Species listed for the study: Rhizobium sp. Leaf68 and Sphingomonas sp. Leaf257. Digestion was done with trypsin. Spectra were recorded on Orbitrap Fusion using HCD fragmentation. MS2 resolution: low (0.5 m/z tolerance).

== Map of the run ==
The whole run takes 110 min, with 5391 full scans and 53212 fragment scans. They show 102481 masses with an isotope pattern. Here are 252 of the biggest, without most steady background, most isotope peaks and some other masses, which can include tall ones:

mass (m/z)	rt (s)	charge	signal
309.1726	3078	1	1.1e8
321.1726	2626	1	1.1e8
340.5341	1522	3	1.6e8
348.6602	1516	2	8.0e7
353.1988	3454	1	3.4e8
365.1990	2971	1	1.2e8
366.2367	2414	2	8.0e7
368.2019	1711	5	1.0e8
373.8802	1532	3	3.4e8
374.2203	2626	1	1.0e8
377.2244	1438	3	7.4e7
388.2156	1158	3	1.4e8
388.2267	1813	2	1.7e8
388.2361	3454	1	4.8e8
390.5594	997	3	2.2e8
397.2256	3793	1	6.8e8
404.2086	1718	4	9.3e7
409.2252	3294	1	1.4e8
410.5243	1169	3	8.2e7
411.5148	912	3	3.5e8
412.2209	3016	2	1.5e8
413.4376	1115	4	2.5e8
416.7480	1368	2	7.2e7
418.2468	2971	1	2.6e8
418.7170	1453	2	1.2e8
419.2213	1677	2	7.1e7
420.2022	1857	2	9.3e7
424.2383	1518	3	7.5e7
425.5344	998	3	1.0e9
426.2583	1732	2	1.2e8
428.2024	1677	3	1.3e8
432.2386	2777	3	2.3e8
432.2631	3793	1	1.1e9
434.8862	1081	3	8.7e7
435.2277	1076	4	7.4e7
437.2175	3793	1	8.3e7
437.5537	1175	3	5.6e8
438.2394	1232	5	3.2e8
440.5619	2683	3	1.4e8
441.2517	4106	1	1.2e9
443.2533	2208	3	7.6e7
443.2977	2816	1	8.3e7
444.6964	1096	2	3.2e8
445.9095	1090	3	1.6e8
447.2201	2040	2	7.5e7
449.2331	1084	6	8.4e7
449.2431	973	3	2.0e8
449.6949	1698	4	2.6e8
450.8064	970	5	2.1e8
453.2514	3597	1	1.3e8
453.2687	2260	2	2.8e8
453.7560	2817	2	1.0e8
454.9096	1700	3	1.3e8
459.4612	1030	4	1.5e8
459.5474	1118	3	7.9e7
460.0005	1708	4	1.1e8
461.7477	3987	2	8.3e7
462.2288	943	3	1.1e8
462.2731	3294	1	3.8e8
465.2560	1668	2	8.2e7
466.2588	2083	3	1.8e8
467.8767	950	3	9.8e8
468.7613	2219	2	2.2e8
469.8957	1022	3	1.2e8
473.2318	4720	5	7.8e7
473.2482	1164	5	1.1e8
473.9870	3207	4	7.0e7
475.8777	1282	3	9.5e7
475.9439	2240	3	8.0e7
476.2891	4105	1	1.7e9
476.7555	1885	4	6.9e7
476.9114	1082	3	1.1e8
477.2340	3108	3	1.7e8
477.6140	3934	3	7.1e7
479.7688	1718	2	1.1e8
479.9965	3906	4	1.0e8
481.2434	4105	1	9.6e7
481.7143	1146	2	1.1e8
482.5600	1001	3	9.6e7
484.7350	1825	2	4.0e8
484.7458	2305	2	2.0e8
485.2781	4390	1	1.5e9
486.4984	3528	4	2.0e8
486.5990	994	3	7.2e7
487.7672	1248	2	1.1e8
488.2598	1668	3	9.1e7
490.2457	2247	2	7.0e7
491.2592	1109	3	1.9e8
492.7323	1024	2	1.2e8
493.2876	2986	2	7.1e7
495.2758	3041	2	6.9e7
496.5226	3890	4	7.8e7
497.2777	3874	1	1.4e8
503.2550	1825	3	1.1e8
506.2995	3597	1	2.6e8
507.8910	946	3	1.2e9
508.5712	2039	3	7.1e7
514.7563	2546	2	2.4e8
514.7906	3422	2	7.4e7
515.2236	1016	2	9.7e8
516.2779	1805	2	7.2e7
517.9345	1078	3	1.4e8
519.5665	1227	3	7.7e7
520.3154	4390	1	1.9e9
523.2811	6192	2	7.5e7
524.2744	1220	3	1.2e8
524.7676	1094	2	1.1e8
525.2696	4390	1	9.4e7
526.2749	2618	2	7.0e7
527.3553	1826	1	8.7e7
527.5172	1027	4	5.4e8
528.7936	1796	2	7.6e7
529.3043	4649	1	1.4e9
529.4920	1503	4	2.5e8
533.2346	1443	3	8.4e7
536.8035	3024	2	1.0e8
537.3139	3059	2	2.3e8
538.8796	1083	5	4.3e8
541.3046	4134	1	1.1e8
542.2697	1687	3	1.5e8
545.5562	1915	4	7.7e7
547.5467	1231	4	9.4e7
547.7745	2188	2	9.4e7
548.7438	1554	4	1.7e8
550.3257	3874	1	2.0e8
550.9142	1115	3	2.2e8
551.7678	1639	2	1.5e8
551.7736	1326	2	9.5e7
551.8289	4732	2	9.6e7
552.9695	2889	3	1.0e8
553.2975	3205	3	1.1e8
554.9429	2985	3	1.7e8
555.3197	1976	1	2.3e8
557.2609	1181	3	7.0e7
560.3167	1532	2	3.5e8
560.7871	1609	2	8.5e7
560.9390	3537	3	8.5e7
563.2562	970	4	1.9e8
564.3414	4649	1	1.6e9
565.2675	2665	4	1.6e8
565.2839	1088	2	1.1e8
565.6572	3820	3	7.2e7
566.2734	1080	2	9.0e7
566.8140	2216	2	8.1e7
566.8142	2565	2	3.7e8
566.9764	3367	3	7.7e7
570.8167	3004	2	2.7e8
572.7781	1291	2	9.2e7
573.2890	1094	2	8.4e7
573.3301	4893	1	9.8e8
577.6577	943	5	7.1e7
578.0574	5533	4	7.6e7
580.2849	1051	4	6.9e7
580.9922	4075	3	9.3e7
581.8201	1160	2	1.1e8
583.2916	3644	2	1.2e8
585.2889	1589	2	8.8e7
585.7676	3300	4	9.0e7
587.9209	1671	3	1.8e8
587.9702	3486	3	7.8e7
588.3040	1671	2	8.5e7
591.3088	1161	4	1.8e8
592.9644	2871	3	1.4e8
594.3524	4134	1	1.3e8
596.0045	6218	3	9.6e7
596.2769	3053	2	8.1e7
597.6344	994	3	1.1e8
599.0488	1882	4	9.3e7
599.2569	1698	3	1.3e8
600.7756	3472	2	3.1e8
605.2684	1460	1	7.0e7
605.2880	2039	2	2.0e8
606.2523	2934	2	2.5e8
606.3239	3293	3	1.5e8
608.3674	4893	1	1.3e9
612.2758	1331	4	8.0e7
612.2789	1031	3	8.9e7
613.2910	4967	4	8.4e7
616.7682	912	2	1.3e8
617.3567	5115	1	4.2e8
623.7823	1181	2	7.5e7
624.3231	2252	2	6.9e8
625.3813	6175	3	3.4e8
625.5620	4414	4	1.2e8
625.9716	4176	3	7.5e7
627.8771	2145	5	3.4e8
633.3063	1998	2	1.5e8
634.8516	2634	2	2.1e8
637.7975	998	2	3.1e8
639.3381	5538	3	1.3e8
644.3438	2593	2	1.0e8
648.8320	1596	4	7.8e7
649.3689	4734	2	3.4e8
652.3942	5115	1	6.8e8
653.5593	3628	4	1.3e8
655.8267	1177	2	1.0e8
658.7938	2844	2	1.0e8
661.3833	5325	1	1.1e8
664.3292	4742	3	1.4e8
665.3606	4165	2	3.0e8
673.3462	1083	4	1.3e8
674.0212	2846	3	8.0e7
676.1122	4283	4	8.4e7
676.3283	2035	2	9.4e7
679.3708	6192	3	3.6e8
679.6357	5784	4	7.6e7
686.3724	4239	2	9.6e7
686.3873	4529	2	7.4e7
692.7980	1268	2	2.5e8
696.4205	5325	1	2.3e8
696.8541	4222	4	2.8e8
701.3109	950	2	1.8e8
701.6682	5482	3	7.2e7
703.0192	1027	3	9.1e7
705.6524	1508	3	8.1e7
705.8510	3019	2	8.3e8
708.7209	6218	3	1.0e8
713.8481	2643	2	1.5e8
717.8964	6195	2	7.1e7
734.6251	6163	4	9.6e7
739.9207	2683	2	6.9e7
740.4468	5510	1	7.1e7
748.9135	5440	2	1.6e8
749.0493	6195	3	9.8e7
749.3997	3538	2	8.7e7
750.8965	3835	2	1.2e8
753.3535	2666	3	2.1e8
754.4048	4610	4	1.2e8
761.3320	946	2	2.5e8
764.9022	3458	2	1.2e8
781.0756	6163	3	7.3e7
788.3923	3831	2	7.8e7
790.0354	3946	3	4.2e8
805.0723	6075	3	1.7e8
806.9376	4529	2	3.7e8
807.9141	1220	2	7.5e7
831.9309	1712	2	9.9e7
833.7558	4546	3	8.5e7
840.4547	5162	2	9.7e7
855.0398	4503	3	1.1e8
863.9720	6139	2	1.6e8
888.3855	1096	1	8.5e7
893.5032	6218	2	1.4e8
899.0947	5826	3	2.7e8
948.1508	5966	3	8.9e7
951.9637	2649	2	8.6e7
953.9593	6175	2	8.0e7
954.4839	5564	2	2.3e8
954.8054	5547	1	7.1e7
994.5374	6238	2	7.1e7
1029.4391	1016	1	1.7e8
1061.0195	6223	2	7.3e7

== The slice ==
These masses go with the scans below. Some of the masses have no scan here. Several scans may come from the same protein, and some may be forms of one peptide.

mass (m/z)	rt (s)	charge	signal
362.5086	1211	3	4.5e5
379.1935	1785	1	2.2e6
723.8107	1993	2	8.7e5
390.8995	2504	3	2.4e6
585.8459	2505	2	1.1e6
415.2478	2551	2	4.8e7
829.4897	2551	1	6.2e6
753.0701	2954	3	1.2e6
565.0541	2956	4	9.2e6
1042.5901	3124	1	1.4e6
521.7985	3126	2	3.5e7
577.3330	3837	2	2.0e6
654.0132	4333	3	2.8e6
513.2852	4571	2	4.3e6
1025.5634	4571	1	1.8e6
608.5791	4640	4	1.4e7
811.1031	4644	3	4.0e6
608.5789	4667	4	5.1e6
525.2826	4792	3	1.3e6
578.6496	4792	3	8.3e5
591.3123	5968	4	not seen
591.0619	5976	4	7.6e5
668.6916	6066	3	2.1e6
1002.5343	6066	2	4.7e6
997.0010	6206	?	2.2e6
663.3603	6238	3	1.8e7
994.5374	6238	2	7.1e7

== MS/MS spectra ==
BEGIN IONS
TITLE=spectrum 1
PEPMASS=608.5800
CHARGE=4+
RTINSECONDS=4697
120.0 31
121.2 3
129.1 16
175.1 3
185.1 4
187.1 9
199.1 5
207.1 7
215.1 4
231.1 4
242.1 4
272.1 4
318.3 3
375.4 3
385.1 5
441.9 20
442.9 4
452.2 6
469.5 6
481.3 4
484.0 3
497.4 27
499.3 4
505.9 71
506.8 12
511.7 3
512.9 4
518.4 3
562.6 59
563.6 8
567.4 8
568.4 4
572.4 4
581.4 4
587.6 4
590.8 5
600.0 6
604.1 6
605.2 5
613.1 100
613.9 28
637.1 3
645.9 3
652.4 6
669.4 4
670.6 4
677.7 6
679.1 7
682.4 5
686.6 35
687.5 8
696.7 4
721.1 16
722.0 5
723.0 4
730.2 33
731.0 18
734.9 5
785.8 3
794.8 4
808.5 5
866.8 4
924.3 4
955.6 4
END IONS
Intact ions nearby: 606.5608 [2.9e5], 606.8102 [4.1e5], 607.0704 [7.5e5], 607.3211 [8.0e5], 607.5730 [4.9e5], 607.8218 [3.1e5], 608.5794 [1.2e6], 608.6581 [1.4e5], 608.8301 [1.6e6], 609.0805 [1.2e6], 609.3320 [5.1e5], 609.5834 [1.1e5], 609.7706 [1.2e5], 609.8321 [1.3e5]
ID: ETLKLDGSESFTIQNVAGLRPR
Chance of being right: 99%
Fragment ions:
613.1 y11++
505.9 y9++
562.6 y10++
686.6 y12++
730.2 y13++
120.0 imm. F
441.9 y8++
721.1 y13-H2O++ or b20+++
567.4 b5-H2O
272.1 y2
669.4 y6
231.1 b2
175.1 y1

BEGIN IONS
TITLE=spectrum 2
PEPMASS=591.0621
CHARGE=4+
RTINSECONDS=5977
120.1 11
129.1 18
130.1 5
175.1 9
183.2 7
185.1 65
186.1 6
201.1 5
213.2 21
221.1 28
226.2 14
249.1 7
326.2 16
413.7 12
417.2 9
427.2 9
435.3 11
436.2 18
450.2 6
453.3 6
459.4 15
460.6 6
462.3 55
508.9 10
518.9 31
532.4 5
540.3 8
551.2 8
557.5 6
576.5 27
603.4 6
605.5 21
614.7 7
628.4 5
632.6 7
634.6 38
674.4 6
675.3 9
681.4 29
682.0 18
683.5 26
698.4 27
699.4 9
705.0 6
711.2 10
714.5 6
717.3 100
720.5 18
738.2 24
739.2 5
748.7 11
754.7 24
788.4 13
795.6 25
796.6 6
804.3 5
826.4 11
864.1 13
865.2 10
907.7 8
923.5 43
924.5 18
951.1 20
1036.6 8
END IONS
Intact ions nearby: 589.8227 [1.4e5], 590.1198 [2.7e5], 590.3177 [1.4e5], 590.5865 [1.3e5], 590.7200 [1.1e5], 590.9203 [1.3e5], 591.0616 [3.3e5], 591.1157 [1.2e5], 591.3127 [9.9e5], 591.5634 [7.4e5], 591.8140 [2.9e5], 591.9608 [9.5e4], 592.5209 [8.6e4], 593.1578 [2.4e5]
ID: VLTFSSHDLPIDLPKFDNFR
Chance of being right: 99%
Fragment ions:
717.3 y18+++
185.1 a2
462.3 y7++
923.5 y7
634.6 y16+++
518.9 y8++
681.4 y11++ or y5-NH3
576.5 y9++ or y14+++
698.4 y5
683.5 y17+++
795.6 y13++
738.2 y12++
213.2 b2
951.1 y16++
924.5 y7 isotope
436.2 y3
864.1 y14++
826.4 y6
120.1 imm. F
175.1 y1
699.4 y5 isotope
1036.6 y8
540.3 b10-H2O++
907.7 y15++
551.2 y4

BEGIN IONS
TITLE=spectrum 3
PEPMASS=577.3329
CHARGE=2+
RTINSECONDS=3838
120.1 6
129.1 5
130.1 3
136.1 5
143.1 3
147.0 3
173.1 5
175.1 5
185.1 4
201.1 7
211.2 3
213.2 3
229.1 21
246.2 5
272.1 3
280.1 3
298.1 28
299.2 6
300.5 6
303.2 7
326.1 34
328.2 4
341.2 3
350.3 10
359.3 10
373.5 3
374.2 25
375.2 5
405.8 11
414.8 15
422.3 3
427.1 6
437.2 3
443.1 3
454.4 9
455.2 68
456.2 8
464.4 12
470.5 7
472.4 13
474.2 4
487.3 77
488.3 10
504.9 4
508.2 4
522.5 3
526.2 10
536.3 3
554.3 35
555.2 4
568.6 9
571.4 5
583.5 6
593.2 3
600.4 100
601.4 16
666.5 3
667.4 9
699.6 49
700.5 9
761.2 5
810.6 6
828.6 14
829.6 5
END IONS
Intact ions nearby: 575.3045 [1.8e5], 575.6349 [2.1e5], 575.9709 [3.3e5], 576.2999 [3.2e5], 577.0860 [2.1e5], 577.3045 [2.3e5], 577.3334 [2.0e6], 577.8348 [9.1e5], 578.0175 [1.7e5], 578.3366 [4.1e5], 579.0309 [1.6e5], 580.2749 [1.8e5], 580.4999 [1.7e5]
ID: [-17.0265]-QDVEVILARK
Chance of being right: 99%
Fragment ions:
600.4 y5
487.3 y4
455.2 b4
699.6 y6
554.3 b5
326.1 b3
298.1 a3
374.2 y3
601.4 y5 isotope
414.8 y7++
828.6 y7
464.4 y8++
405.8 y7-H2O++
526.2 a5
488.3 y4 isotope
350.3 y6++
568.6 precursor-H2O++
700.5 y6 isotope
667.4 b6
456.2 b4 isotope
303.2 y2
427.1 a4
583.5 y5-NH3
810.6 y7-H2O
375.2 y3 isotope
129.1 y1-H2O
829.6 y7 isotope
555.2 b5 isotope
437.2 b4-H2O
536.3 b5-H2O

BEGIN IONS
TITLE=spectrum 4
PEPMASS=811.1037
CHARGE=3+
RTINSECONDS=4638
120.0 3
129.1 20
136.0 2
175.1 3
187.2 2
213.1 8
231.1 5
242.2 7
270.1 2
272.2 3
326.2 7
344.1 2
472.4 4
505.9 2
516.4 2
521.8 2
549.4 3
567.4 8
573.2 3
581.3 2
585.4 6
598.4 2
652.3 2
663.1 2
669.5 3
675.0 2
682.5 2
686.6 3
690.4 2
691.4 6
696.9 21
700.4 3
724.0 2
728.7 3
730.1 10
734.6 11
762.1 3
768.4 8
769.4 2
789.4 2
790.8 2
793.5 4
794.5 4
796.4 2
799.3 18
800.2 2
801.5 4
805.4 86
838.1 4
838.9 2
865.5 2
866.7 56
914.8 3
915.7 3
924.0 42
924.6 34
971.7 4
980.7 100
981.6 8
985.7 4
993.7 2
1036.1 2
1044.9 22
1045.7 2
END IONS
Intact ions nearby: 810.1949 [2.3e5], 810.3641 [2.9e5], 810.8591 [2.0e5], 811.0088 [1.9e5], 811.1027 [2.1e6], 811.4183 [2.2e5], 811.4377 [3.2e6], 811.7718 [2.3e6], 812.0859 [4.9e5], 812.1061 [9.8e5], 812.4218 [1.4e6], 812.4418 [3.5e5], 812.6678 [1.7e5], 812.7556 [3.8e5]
The same neutral mass as scan 1, in a different charge state. Shared peaks include scan 1's b2, y1, y2, y6, y12++ and y13++.
ID: ETLKLDGSESFTIQNVAGLRPR
Chance of being right: 99%
Fragment ions:
980.7 y18++
805.4 precursor-H2O+++
866.7 y16++
924.0 y17++
1044.9 y19++
696.9 y19+++
734.6 y20+++
730.1 y13++
213.1 b2-H2O
567.4 b5-H2O
326.2 b3-H2O
585.4 b5
231.1 b2
794.5 y14++
838.1 y15++
472.4 b4
272.2 y2
686.6 y12++
700.4 b6
120.0 imm. F
175.1 y1
669.5 y6
865.5 y8-NH3
344.1 b3
652.3 y6-NH3
598.4 y5

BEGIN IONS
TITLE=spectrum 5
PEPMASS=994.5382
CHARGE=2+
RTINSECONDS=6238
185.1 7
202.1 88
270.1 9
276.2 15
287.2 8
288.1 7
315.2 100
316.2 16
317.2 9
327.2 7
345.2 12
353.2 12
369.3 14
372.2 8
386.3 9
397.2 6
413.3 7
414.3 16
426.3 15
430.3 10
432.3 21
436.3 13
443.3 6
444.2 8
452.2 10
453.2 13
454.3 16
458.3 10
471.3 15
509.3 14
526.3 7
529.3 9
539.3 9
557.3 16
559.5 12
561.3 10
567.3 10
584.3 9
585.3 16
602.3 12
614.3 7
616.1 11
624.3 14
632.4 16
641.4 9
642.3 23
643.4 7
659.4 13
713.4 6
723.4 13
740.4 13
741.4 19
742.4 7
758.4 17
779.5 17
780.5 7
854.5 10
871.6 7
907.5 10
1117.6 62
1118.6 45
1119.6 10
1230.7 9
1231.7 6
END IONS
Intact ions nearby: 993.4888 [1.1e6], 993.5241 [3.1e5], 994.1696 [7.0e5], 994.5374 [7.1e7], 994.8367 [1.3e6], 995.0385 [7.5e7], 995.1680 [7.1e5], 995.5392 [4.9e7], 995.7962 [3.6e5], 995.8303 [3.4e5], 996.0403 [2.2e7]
ID: SNLVGMGVLPLQFAEGVTR
Chance of being right: 99%
Fragment ions:
315.2 b3
202.1 b2
1117.6 y10
1118.6 y10 isotope
642.3 b7-NH3
432.3 y4
741.4 b8-NH3
779.5 y7
758.4 b8
414.3 b4
454.3 b5-NH3
585.3 b6-NH3
632.4 y6
471.3 b5
276.2 y2
740.4 b8-H2O
453.2 b5-H2O
659.4 b7
602.3 b6
559.5 y10++
616.1 y11++
561.3 y5
854.5 b9-NH3
907.5 y8
641.4 b7-H2O
1230.7 y11
386.3 a4
584.3 b6-H2O
287.2 a3
185.1 b2-NH3
871.6 b9
780.5 y7 isotope
742.4 b8-NH3 isotope
614.3 y6-H2O
643.4 b7-NH3 isotope
1231.7 y11 isotope
397.2 b4-NH3
443.3 a5

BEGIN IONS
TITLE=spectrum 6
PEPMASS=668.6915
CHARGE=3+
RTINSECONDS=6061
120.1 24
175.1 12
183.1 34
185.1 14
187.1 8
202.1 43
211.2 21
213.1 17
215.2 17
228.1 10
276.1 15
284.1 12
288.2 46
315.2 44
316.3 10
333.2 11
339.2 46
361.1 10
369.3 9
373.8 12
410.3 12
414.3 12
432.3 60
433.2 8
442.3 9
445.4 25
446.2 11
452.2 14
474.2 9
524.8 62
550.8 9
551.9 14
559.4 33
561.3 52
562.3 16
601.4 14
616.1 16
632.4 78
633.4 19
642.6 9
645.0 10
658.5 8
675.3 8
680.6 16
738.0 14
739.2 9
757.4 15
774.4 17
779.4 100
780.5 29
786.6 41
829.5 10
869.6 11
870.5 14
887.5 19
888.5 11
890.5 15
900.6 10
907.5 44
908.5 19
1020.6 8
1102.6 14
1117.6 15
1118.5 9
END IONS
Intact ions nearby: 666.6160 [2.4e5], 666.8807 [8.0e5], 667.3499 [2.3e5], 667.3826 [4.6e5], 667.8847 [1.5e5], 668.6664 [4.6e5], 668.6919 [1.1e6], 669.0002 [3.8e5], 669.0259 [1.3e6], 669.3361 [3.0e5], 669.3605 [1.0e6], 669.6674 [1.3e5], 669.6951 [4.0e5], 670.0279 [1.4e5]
Relative to scan 5, the neutral mass is about 15.99 Da heavier. Recurring here: that scan's y4, y5, y6, y7, y8, y10, y10++ and y11++. Moved by the same mass: scan 5's b7 to 675.3, b8 to 774.4, b9 to 887.5.
ID: SNLVGM[+15.9949]GVLPLQFAEGVTR
Chance of being right: 99%
Fragment ions:
779.4 y7
632.4 y6
432.3 y4
561.3 y5
907.5 y8
315.2 b3
202.1 b2
559.4 y10++
780.5 y7 isotope
120.1 imm. F
887.5 b9
908.5 y8 isotope
633.4 y6 isotope
774.4 b8
562.3 y5 isotope
616.1 y11++
757.4 b8-NH3
276.1 y2
1117.6 y10
185.1 b2-NH3
414.3 b4
175.1 y1
888.5 b9 isotope
1118.5 y10 isotope
1020.6 y9
433.2 y4 isotope
675.3 b7

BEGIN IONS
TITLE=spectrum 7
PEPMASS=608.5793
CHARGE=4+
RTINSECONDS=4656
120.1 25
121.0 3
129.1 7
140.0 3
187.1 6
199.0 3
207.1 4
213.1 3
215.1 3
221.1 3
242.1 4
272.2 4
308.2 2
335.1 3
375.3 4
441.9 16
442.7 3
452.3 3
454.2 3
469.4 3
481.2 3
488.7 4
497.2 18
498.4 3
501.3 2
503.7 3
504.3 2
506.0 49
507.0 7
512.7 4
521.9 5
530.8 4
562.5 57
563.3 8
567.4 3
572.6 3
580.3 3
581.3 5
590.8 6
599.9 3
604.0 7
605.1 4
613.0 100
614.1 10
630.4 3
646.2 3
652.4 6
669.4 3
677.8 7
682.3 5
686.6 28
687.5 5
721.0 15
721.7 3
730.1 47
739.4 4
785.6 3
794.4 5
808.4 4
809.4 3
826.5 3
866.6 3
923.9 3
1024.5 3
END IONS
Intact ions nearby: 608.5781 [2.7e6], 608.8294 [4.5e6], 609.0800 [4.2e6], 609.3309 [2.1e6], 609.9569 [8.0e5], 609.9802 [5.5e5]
The same neutral mass as scan 4, at another charge and at about the same time. Shared peaks include scan 4's y2, y6, y12++, y13++, y14++ and y16++.
ID: ETLKLDGSESFTIQNVAGLRPR
Chance of being right: 99%
Fragment ions:
613.0 y11++
562.5 y10++
506.0 y9++
730.1 y13++
686.6 y12++
120.1 imm. F
441.9 y8++
721.0 b20+++ or y13-H2O++
682.3 b6-H2O
794.4 y14++
272.2 y2
739.4 b7-H2O
866.6 y16++
454.2 b4-H2O
213.1 b2-H2O
669.4 y6
826.5 b8-H2O

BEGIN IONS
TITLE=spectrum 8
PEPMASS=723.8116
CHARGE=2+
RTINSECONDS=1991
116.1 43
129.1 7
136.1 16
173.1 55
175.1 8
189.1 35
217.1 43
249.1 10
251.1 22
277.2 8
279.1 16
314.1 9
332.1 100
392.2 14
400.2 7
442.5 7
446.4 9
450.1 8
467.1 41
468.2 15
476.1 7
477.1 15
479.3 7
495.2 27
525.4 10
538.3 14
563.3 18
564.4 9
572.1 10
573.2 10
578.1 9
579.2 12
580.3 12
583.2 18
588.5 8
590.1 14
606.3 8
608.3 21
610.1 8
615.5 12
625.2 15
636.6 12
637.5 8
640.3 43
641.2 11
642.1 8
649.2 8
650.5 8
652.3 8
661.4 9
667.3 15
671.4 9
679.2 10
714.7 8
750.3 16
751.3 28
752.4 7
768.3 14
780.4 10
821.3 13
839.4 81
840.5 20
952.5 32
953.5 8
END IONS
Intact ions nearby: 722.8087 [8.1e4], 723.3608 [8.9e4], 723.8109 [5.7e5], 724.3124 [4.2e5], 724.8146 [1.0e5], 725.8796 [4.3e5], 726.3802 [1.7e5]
ID: unassigned

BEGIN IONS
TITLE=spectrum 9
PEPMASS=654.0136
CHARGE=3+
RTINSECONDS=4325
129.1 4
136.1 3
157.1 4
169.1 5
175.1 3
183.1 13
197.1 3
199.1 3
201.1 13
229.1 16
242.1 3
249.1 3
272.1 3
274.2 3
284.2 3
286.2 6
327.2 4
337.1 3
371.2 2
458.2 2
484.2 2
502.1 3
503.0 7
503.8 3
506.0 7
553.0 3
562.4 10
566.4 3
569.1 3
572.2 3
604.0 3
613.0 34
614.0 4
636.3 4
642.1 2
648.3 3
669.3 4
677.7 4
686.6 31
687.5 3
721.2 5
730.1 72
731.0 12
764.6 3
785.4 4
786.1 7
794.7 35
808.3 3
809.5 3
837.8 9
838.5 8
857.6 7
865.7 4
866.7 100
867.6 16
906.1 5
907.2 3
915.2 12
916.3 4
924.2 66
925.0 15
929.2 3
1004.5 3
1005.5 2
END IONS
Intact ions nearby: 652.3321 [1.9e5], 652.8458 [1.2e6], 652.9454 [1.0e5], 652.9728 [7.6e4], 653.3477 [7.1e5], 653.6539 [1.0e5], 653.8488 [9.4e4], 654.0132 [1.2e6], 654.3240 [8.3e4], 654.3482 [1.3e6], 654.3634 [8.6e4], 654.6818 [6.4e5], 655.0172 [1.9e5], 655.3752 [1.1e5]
Compared with scan 7, the neutral mass is about 471.27 Da lighter. The peaks in common include that scan's y6, y9++, y10++, y11++, y12++, y13++, y14++ and y16++.
ID: LDGSESFTIQNVAGLRPR
Chance of being right: 99%
Fragment ions:
866.7 y16++
730.1 y13++
924.2 y17++
794.7 y14++
613.0 y11++
686.6 y12++
229.1 b2
201.1 a2
915.2 y17-H2O++
562.4 y10++
837.8 y15++
506.0 y9++
286.2 b3
669.3 y6
157.1 y1-H2O
175.1 y1
272.1 y2
502.1 b5
484.2 b5-H2O

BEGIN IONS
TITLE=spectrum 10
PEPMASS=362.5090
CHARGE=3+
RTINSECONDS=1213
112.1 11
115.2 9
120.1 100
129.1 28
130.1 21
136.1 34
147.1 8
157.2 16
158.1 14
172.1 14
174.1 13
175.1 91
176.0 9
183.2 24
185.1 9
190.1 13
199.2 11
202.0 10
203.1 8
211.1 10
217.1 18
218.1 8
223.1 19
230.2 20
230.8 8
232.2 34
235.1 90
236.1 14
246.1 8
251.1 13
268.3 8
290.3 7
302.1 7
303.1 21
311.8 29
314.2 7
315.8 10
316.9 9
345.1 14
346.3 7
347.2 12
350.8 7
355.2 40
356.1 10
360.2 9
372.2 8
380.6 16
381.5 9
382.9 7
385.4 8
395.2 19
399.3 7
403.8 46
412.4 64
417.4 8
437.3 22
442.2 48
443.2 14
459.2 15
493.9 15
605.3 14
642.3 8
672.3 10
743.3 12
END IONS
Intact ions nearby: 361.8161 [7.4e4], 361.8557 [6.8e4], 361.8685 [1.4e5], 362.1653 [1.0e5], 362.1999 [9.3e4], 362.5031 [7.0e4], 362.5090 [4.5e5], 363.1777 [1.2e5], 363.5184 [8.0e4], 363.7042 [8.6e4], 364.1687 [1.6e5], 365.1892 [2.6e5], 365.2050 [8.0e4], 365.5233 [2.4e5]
ID: DFNSYGARR
Chance of being right: 95%
Fragment ions:
120.1 imm. F
175.1 y1
235.1 a2
412.4 y7++
355.2 y6++
136.1 imm. Y
311.8 y5++
230.2 y4++
459.2 y4

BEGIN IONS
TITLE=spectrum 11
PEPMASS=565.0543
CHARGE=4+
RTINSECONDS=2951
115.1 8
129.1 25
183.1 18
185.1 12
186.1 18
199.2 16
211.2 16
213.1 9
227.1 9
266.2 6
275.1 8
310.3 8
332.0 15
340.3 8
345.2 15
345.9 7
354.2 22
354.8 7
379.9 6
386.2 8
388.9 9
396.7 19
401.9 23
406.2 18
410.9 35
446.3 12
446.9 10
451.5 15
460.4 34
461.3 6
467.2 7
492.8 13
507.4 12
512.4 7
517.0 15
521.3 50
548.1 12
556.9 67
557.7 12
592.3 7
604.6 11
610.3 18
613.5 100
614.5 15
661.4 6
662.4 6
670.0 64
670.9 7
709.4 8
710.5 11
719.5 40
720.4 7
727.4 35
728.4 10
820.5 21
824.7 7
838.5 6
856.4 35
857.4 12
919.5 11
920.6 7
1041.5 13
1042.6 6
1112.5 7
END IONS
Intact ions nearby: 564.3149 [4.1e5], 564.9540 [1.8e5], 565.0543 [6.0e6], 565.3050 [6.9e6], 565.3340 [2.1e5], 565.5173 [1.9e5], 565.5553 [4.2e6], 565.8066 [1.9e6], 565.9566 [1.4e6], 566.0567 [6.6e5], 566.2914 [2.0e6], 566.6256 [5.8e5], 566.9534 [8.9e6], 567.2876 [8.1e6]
ID: no reliable match

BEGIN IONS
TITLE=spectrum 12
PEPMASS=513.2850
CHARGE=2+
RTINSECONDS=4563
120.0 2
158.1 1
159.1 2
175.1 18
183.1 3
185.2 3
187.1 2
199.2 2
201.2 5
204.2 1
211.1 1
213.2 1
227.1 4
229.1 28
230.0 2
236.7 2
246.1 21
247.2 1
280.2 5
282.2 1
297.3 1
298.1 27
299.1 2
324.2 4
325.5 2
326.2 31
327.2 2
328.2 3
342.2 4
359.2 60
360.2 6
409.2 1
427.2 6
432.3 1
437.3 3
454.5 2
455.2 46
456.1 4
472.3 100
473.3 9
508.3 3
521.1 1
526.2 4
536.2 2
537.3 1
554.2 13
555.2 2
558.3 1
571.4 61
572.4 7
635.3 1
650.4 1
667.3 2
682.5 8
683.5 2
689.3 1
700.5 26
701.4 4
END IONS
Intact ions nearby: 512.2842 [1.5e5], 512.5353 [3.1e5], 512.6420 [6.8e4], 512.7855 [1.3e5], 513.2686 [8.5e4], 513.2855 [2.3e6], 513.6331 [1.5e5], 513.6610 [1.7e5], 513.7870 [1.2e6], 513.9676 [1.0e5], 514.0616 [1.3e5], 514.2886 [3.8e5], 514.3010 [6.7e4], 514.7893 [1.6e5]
Against scan 3, the neutral mass is about 128.10 Da lighter. Shared peaks include that scan's b3, b4 and b5. Moved by the same mass: scan 3's y2 to 175.1 (y1 here), y3 to 246.1 (y2 here), y4 to 359.2 (y3 here), y5 to 472.3 (y4 here), y6 to 571.4 (y5 here).
ID: [-17.0265]-QDVEVILAR
Chance of being right: 99%
Fragment ions:
472.3 y4
571.4 y5
359.2 y3
455.2 b4
326.2 b3
229.1 y2-NH3
298.1 a3
700.5 y6
246.1 y2
175.1 y1
554.2 b5
473.3 y4 isotope
682.5 y6-H2O
572.4 y5 isotope
360.2 y3 isotope
427.2 a4
342.2 y3-NH3
456.1 b4 isotope
227.1 b2
701.4 y6 isotope
437.3 b4-H2O
236.7 y4++
536.2 b5-H2O
555.2 b5 isotope

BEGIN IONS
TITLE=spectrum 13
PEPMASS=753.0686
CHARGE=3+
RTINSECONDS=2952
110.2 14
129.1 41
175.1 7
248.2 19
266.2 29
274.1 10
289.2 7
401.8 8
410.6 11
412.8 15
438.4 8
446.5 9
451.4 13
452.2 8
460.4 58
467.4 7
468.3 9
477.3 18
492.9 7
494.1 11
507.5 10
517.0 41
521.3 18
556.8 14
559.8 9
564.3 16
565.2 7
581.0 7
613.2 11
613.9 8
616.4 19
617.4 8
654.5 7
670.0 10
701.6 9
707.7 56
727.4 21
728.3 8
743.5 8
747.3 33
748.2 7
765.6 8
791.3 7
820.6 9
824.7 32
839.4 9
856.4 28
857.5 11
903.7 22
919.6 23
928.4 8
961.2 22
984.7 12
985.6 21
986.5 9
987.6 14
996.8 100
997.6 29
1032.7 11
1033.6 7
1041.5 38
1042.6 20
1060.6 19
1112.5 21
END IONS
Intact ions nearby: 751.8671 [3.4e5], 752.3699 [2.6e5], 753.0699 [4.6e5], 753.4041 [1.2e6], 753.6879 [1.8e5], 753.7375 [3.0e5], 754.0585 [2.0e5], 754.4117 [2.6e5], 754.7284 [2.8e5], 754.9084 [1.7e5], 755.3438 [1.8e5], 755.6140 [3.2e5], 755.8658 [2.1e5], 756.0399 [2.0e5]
ID: no reliable match

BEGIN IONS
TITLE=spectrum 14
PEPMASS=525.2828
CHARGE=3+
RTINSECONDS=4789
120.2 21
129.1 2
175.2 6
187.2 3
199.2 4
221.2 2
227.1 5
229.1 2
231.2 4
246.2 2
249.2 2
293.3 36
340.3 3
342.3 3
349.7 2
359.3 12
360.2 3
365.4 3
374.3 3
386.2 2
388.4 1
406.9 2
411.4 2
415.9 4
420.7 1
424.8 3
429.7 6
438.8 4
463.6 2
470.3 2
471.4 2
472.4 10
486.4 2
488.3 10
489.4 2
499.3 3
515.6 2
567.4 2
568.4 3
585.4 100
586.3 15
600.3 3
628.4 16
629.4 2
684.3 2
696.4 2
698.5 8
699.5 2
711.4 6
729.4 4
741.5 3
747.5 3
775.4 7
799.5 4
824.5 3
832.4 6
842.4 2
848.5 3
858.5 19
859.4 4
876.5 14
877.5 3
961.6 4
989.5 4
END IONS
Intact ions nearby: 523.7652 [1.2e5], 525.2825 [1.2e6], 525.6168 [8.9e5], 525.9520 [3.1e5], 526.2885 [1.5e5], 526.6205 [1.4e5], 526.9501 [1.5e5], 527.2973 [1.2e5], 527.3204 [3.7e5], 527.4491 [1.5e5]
ID: GGRDLEFTLPELAR
Chance of being right: 99%
Fragment ions:
585.4 y5
293.3 y5++
120.2 imm. F
858.5 b8-H2O
628.4 b6
586.3 y5 isotope
876.5 b8
359.3 y3
488.3 y4
698.5 y6
775.4 b7
175.2 y1
799.5 y7
989.5 b9
438.8 b8++
568.4 y5-NH3
877.5 b8 isotope
342.3 y3-NH3
499.3 b5
360.2 y3 isotope
629.4 b6 isotope
386.2 b4
246.2 y2
489.4 y4 isotope
699.5 y6 isotope

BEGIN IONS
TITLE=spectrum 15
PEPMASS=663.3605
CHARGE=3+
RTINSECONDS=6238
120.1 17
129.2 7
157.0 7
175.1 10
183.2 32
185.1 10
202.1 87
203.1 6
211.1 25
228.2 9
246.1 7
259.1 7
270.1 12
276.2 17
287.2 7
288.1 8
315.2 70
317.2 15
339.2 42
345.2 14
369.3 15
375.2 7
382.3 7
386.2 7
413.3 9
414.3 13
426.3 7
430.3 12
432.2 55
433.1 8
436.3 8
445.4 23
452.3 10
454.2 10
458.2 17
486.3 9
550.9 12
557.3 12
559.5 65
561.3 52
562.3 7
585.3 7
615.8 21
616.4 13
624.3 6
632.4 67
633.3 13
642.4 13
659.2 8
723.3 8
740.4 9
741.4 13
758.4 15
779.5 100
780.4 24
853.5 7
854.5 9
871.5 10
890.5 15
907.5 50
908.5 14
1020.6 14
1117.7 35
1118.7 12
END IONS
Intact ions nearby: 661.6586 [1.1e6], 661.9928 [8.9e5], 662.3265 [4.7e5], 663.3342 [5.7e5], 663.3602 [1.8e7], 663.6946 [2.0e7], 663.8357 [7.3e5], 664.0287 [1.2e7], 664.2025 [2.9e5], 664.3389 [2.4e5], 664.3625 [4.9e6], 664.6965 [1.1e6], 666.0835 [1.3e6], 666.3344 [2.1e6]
Same neutral mass as scan 5, at another charge and at about the same time. The peaks in common include that scan's y4, y5, y6, y7, y8, y10, y10++ and y11++.
ID: SNLVGMGVLPLQFAEGVTR
Chance of being right: 99%
Fragment ions:
779.5 y7
202.1 b2
315.2 b3
632.4 y6
559.5 y10++
432.2 y4
561.3 y5
907.5 y8
1117.7 y10
780.4 y7 isotope
615.8 y11++
120.1 imm. F
276.2 y2
890.5 y8-NH3
758.4 b8
1020.6 y9
908.5 y8 isotope
414.3 b4
741.4 b8-NH3
633.3 y6 isotope
642.4 b7-NH3
1118.7 y10 isotope
871.5 b9
454.2 b5-NH3 or y8++
175.1 y1
185.1 b2-NH3
740.4 b8-H2O
854.5 b9-NH3
659.2 b7
433.1 y4 isotope
436.3 b9++
853.5 b9-H2O
375.2 y3
287.2 a3
562.3 y5 isotope
386.2 a4
585.3 b6-NH3
259.1 y2-NH3

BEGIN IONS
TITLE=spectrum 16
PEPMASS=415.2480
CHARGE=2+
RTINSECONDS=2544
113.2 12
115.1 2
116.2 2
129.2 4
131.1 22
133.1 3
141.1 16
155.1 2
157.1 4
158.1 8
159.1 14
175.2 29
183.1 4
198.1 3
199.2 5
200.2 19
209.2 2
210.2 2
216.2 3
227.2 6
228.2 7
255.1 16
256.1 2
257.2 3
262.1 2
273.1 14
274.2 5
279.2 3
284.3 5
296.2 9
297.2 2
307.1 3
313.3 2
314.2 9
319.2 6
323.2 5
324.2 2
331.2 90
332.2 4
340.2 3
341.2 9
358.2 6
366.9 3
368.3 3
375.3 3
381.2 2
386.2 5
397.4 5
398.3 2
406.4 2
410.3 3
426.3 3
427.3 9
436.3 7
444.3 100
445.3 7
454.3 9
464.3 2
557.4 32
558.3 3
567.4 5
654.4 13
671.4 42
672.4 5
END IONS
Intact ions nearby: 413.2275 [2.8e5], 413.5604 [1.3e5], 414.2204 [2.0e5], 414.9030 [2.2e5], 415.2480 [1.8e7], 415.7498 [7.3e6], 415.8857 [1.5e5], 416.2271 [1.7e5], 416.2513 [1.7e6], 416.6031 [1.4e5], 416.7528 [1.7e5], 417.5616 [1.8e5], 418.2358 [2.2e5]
ID: GTNLLGVR
Chance of being right: 99%
Fragment ions:
444.3 y4
331.2 y3
671.4 y6
557.4 y5
175.2 y1
131.1 a2
255.1 b3-H2O
141.1 b2-H2O
273.1 b3
159.1 b2
654.4 y6-NH3
427.3 y4-NH3
314.2 y3-NH3
158.1 y1-NH3
445.3 y4 isotope
358.2 a4
274.2 y2
386.2 b4
672.4 y6 isotope
157.1 y1-H2O
257.2 y2-NH3
558.3 y5 isotope
368.3 b4-H2O
426.3 y4-H2O

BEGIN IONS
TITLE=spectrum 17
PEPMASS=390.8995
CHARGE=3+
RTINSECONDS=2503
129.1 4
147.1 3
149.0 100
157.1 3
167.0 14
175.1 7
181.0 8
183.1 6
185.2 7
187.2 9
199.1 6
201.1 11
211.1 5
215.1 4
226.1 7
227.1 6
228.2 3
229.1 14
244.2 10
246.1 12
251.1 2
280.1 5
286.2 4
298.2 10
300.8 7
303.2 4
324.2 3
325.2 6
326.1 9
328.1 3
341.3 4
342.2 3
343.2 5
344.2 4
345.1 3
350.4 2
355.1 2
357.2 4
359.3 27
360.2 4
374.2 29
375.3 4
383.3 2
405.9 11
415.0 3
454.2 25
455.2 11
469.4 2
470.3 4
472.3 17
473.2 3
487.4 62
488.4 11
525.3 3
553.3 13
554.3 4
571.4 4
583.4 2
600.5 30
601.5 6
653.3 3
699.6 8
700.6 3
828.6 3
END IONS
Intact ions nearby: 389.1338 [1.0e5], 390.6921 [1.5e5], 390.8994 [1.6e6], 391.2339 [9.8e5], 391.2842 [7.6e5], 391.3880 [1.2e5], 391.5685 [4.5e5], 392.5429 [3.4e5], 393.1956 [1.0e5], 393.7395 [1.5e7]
Against scan 3, the neutral mass is about 17.03 Da heavier. Shared peaks include scan 3's y2, y3, y4, y5, y6, y6++, y7 and y7++. Shifted by that mass: that scan's b3 to 343.2, b4 to 472.3, b5 to 571.4.
ID: QDVEVILARK
Chance of being right: 99%
Fragment ions:
487.4 y4
600.5 y5
374.2 y3
454.2 b4-H2O
472.3 b4
553.3 b5-H2O
488.4 y4 isotope
201.1 y5+++
405.9 y7-H2O++
244.2 b2 or y4++
326.1 b3-NH3
699.6 y6
300.8 y5++
325.2 b3-H2O
601.5 y5 isotope
343.2 b3
129.1 y1-H2O
470.3 y4-NH3
375.3 y3 isotope
303.2 y2
571.4 b5
473.2 b4 isotope
415.0 y7++
828.6 y7
700.6 y6 isotope
147.1 y1
350.4 y6++
469.4 y4-H2O

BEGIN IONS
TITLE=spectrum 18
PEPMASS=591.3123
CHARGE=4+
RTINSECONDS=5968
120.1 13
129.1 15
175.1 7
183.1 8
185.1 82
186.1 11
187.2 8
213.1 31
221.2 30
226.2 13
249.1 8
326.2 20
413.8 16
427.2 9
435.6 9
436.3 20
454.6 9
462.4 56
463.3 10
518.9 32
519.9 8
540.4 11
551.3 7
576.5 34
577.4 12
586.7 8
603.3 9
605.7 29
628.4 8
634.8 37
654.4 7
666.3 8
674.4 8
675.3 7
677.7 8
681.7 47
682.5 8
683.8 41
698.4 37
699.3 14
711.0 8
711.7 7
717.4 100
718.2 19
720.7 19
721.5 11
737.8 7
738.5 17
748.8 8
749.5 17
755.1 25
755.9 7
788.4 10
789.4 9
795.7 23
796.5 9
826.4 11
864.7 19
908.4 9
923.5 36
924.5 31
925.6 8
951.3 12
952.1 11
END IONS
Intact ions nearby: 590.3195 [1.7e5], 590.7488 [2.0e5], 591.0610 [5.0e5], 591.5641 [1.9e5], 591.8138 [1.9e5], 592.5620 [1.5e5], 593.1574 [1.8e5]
ID: VLTFSSHDLPIDLPKFDNFR as its M+1 isotope
Chance of being right: 99%
Fragment ions:
717.4 y18+++
185.1 a2
462.4 y7++
681.7 y11++
683.8 y17+++
698.4 y5
923.5 y7
576.5 y14+++ or y9++
518.9 y8++
213.1 b2
605.7 y15+++ or b11++
755.1 y19+++
795.7 y13++
436.3 y3
413.8 y6++
699.3 y5 isotope
120.1 imm. F
951.3 y16++
826.4 y6
540.4 b10-H2O++
586.7 precursor-H2O++++
175.1 y1
551.3 y4
737.8 y12++
654.4 b12-H2O++

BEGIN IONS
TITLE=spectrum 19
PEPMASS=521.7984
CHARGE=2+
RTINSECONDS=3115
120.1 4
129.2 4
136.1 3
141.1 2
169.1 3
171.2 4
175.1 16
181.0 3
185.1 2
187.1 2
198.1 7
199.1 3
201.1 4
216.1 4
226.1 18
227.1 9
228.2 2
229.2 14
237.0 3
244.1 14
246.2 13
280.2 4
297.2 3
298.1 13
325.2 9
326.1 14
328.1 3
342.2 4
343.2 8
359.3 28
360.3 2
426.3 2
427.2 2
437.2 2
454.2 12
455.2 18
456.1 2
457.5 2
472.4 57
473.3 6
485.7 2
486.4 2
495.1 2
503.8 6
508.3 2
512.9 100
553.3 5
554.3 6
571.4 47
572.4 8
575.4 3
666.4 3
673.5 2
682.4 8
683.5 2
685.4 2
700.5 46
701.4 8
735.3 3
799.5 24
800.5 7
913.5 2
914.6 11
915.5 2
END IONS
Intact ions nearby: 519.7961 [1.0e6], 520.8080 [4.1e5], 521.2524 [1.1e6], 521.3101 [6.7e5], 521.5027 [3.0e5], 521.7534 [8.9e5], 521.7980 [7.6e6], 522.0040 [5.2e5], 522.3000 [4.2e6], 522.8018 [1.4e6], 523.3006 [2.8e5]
Against scan 12, the neutral mass is about 17.03 Da heavier. The peaks in common include that scan's y1, y2, y3, y4, y5 and y6. Moved by the same mass: scan 12's b2 to 244.1, b3 to 343.2.
ID: QDVEVILAR
Chance of being right: 99%
Fragment ions:
512.9 precursor-H2O++
472.4 y4
571.4 y5
700.5 y6
359.3 y3
799.5 y7
226.1 b2-H2O
455.2 b4-NH3
175.1 y1
326.1 b3-NH3
229.2 y2-NH3
244.1 b2
246.2 y2
454.2 b4-H2O
914.6 y8
325.2 b3-H2O
682.4 y6-H2O
701.4 y6 isotope
343.2 b3
572.4 y5 isotope
800.5 y7 isotope
473.3 y4 isotope
553.3 b5-H2O
216.1 a2
666.4 b6-H2O
456.1 b4-NH3 isotope
915.5 y8 isotope
360.3 y3 isotope

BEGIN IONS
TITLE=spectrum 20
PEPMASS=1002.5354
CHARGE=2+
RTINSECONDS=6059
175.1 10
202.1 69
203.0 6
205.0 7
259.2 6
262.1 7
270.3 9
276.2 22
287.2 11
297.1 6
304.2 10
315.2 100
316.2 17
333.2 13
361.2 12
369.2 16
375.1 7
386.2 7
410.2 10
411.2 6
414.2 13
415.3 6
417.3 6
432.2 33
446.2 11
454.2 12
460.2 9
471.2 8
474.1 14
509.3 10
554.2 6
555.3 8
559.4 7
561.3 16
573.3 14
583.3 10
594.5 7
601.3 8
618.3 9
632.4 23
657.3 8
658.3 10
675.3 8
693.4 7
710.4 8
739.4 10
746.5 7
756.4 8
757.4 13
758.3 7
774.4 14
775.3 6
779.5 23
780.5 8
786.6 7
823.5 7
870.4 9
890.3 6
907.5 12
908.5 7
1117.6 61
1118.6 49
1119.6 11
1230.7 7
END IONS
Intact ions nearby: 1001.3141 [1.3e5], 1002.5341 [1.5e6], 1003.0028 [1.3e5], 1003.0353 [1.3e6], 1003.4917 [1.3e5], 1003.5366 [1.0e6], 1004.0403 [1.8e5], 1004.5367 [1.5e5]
The same neutral mass as scan 6, at another charge and at about the same time. Shared peaks include that scan's y2, y4, y5, y6, y7, y8, y10 and y10++.
ID: SNLVGM[+15.9949]GVLPLQFAEGVTR
Chance of being right: 99%
Fragment ions:
315.2 b3
202.1 b2
1117.6 y10
1118.6 y10 isotope
432.2 y4
779.5 y7
632.4 y6
276.2 y2
561.3 y5
774.4 b8
414.2 b4
757.4 b8-NH3
907.5 y8
454.2 b5-NH3
287.2 a3
658.3 b7-NH3
175.1 y1
870.4 b9-NH3
618.3 b6
780.5 y7 isotope
601.3 b6-NH3
675.3 b7
657.3 b7-H2O
471.2 b5
756.4 b8-H2O
758.3 b8-NH3 isotope
559.4 y10++
1230.7 y11
375.1 y3
386.2 a4
746.5 a8
908.5 y8 isotope
297.1 b3-H2O
259.2 y2-NH3
775.3 b8 isotope

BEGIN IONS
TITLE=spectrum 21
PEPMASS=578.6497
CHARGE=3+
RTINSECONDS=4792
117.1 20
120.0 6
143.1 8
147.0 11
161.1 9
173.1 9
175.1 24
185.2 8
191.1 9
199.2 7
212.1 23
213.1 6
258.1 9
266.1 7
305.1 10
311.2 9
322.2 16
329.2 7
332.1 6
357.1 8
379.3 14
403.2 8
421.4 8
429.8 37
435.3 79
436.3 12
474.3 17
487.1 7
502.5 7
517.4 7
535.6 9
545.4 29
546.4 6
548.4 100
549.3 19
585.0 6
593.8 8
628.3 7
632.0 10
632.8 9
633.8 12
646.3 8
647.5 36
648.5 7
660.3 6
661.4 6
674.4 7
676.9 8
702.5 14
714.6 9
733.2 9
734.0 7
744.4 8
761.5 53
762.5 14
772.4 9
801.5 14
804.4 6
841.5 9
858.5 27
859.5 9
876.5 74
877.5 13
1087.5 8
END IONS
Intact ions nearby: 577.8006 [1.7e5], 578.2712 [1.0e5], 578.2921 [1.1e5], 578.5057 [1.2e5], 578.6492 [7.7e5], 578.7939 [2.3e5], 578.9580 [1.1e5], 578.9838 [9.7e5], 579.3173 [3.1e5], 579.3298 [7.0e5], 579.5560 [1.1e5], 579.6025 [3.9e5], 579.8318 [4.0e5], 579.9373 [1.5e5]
ID: GRFLATDDPNVIIFR
Chance of being right: 99%
Fragment ions:
548.4 y4
435.3 y3
876.5 b8
761.5 y6 or b7
429.8 y7++
647.5 y5
545.4 b5
858.5 y7
175.1 y1
549.3 y4 isotope
474.3 b4
322.2 y2
877.5 b8 isotope
436.3 y3 isotope
305.1 y2-NH3
841.5 y7-NH3
859.5 y7 isotope
646.3 b6
744.4 y6-NH3 or b7-NH3
593.8 b11++
1087.5 b10
517.4 a5
628.3 b6-H2O
648.5 y5 isotope
546.4 b5 isotope
120.0 imm. F

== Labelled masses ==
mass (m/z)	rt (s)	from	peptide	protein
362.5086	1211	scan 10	DFNSYGARR	acnA
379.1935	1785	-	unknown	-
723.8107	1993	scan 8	unknown	-
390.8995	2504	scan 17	QDVEVILARK	acnA
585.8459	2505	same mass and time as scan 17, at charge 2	QDVEVILARK	acnA
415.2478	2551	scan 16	GTNLLGVR	acnA
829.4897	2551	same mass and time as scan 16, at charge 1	GTNLLGVR	acnA
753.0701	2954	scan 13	unknown	-
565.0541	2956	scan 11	unknown	-
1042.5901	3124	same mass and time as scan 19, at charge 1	QDVEVILAR	acnA
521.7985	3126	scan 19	QDVEVILAR	acnA
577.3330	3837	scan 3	[-17.0265]-QDVEVILARK	acnA
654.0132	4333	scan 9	LDGSESFTIQNVAGLRPR	acnA
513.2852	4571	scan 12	[-17.0265]-QDVEVILAR	acnA
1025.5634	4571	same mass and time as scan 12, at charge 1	[-17.0265]-QDVEVILAR	acnA
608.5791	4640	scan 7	ETLKLDGSESFTIQNVAGLRPR	acnA
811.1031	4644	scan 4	ETLKLDGSESFTIQNVAGLRPR	acnA
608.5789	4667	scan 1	ETLKLDGSESFTIQNVAGLRPR	acnA
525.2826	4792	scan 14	GGRDLEFTLPELAR	lptF
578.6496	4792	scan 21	GRFLATDDPNVIIFR	lptF
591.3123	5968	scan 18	VLTFSSHDLPIDLPKFDNFR as its M+1 isotope	lptF
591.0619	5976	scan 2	VLTFSSHDLPIDLPKFDNFR	lptF
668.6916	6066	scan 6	SNLVGM[+15.9949]GVLPLQFAEGVTR	acnA
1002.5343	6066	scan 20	SNLVGM[+15.9949]GVLPLQFAEGVTR	acnA
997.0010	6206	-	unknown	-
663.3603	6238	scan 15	SNLVGMGVLPLQFAEGVTR	acnA
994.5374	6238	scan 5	SNLVGMGVLPLQFAEGVTR	acnA

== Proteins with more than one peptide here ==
- Scans 1, 3, 4, 5, 6, 7, 9, 10, 12, 15, 16, 17, 19 and 20: 7 peptides of Aconitate hydratase (acnA, A0ABU5LTU5, Sphingomonas sanguinis). These scans cover residues 708-716, 788-795 and 808-858 of its 895 residues.
- Scans 2, 14, 18 and 21: 3 peptides of LPS export ABC transporter permease LptF (lptF, A0ABU5LPX3, Sphingomonas sanguinis). These scans cover residues 193-207, 225-244 and 247-260 of its 399 residues.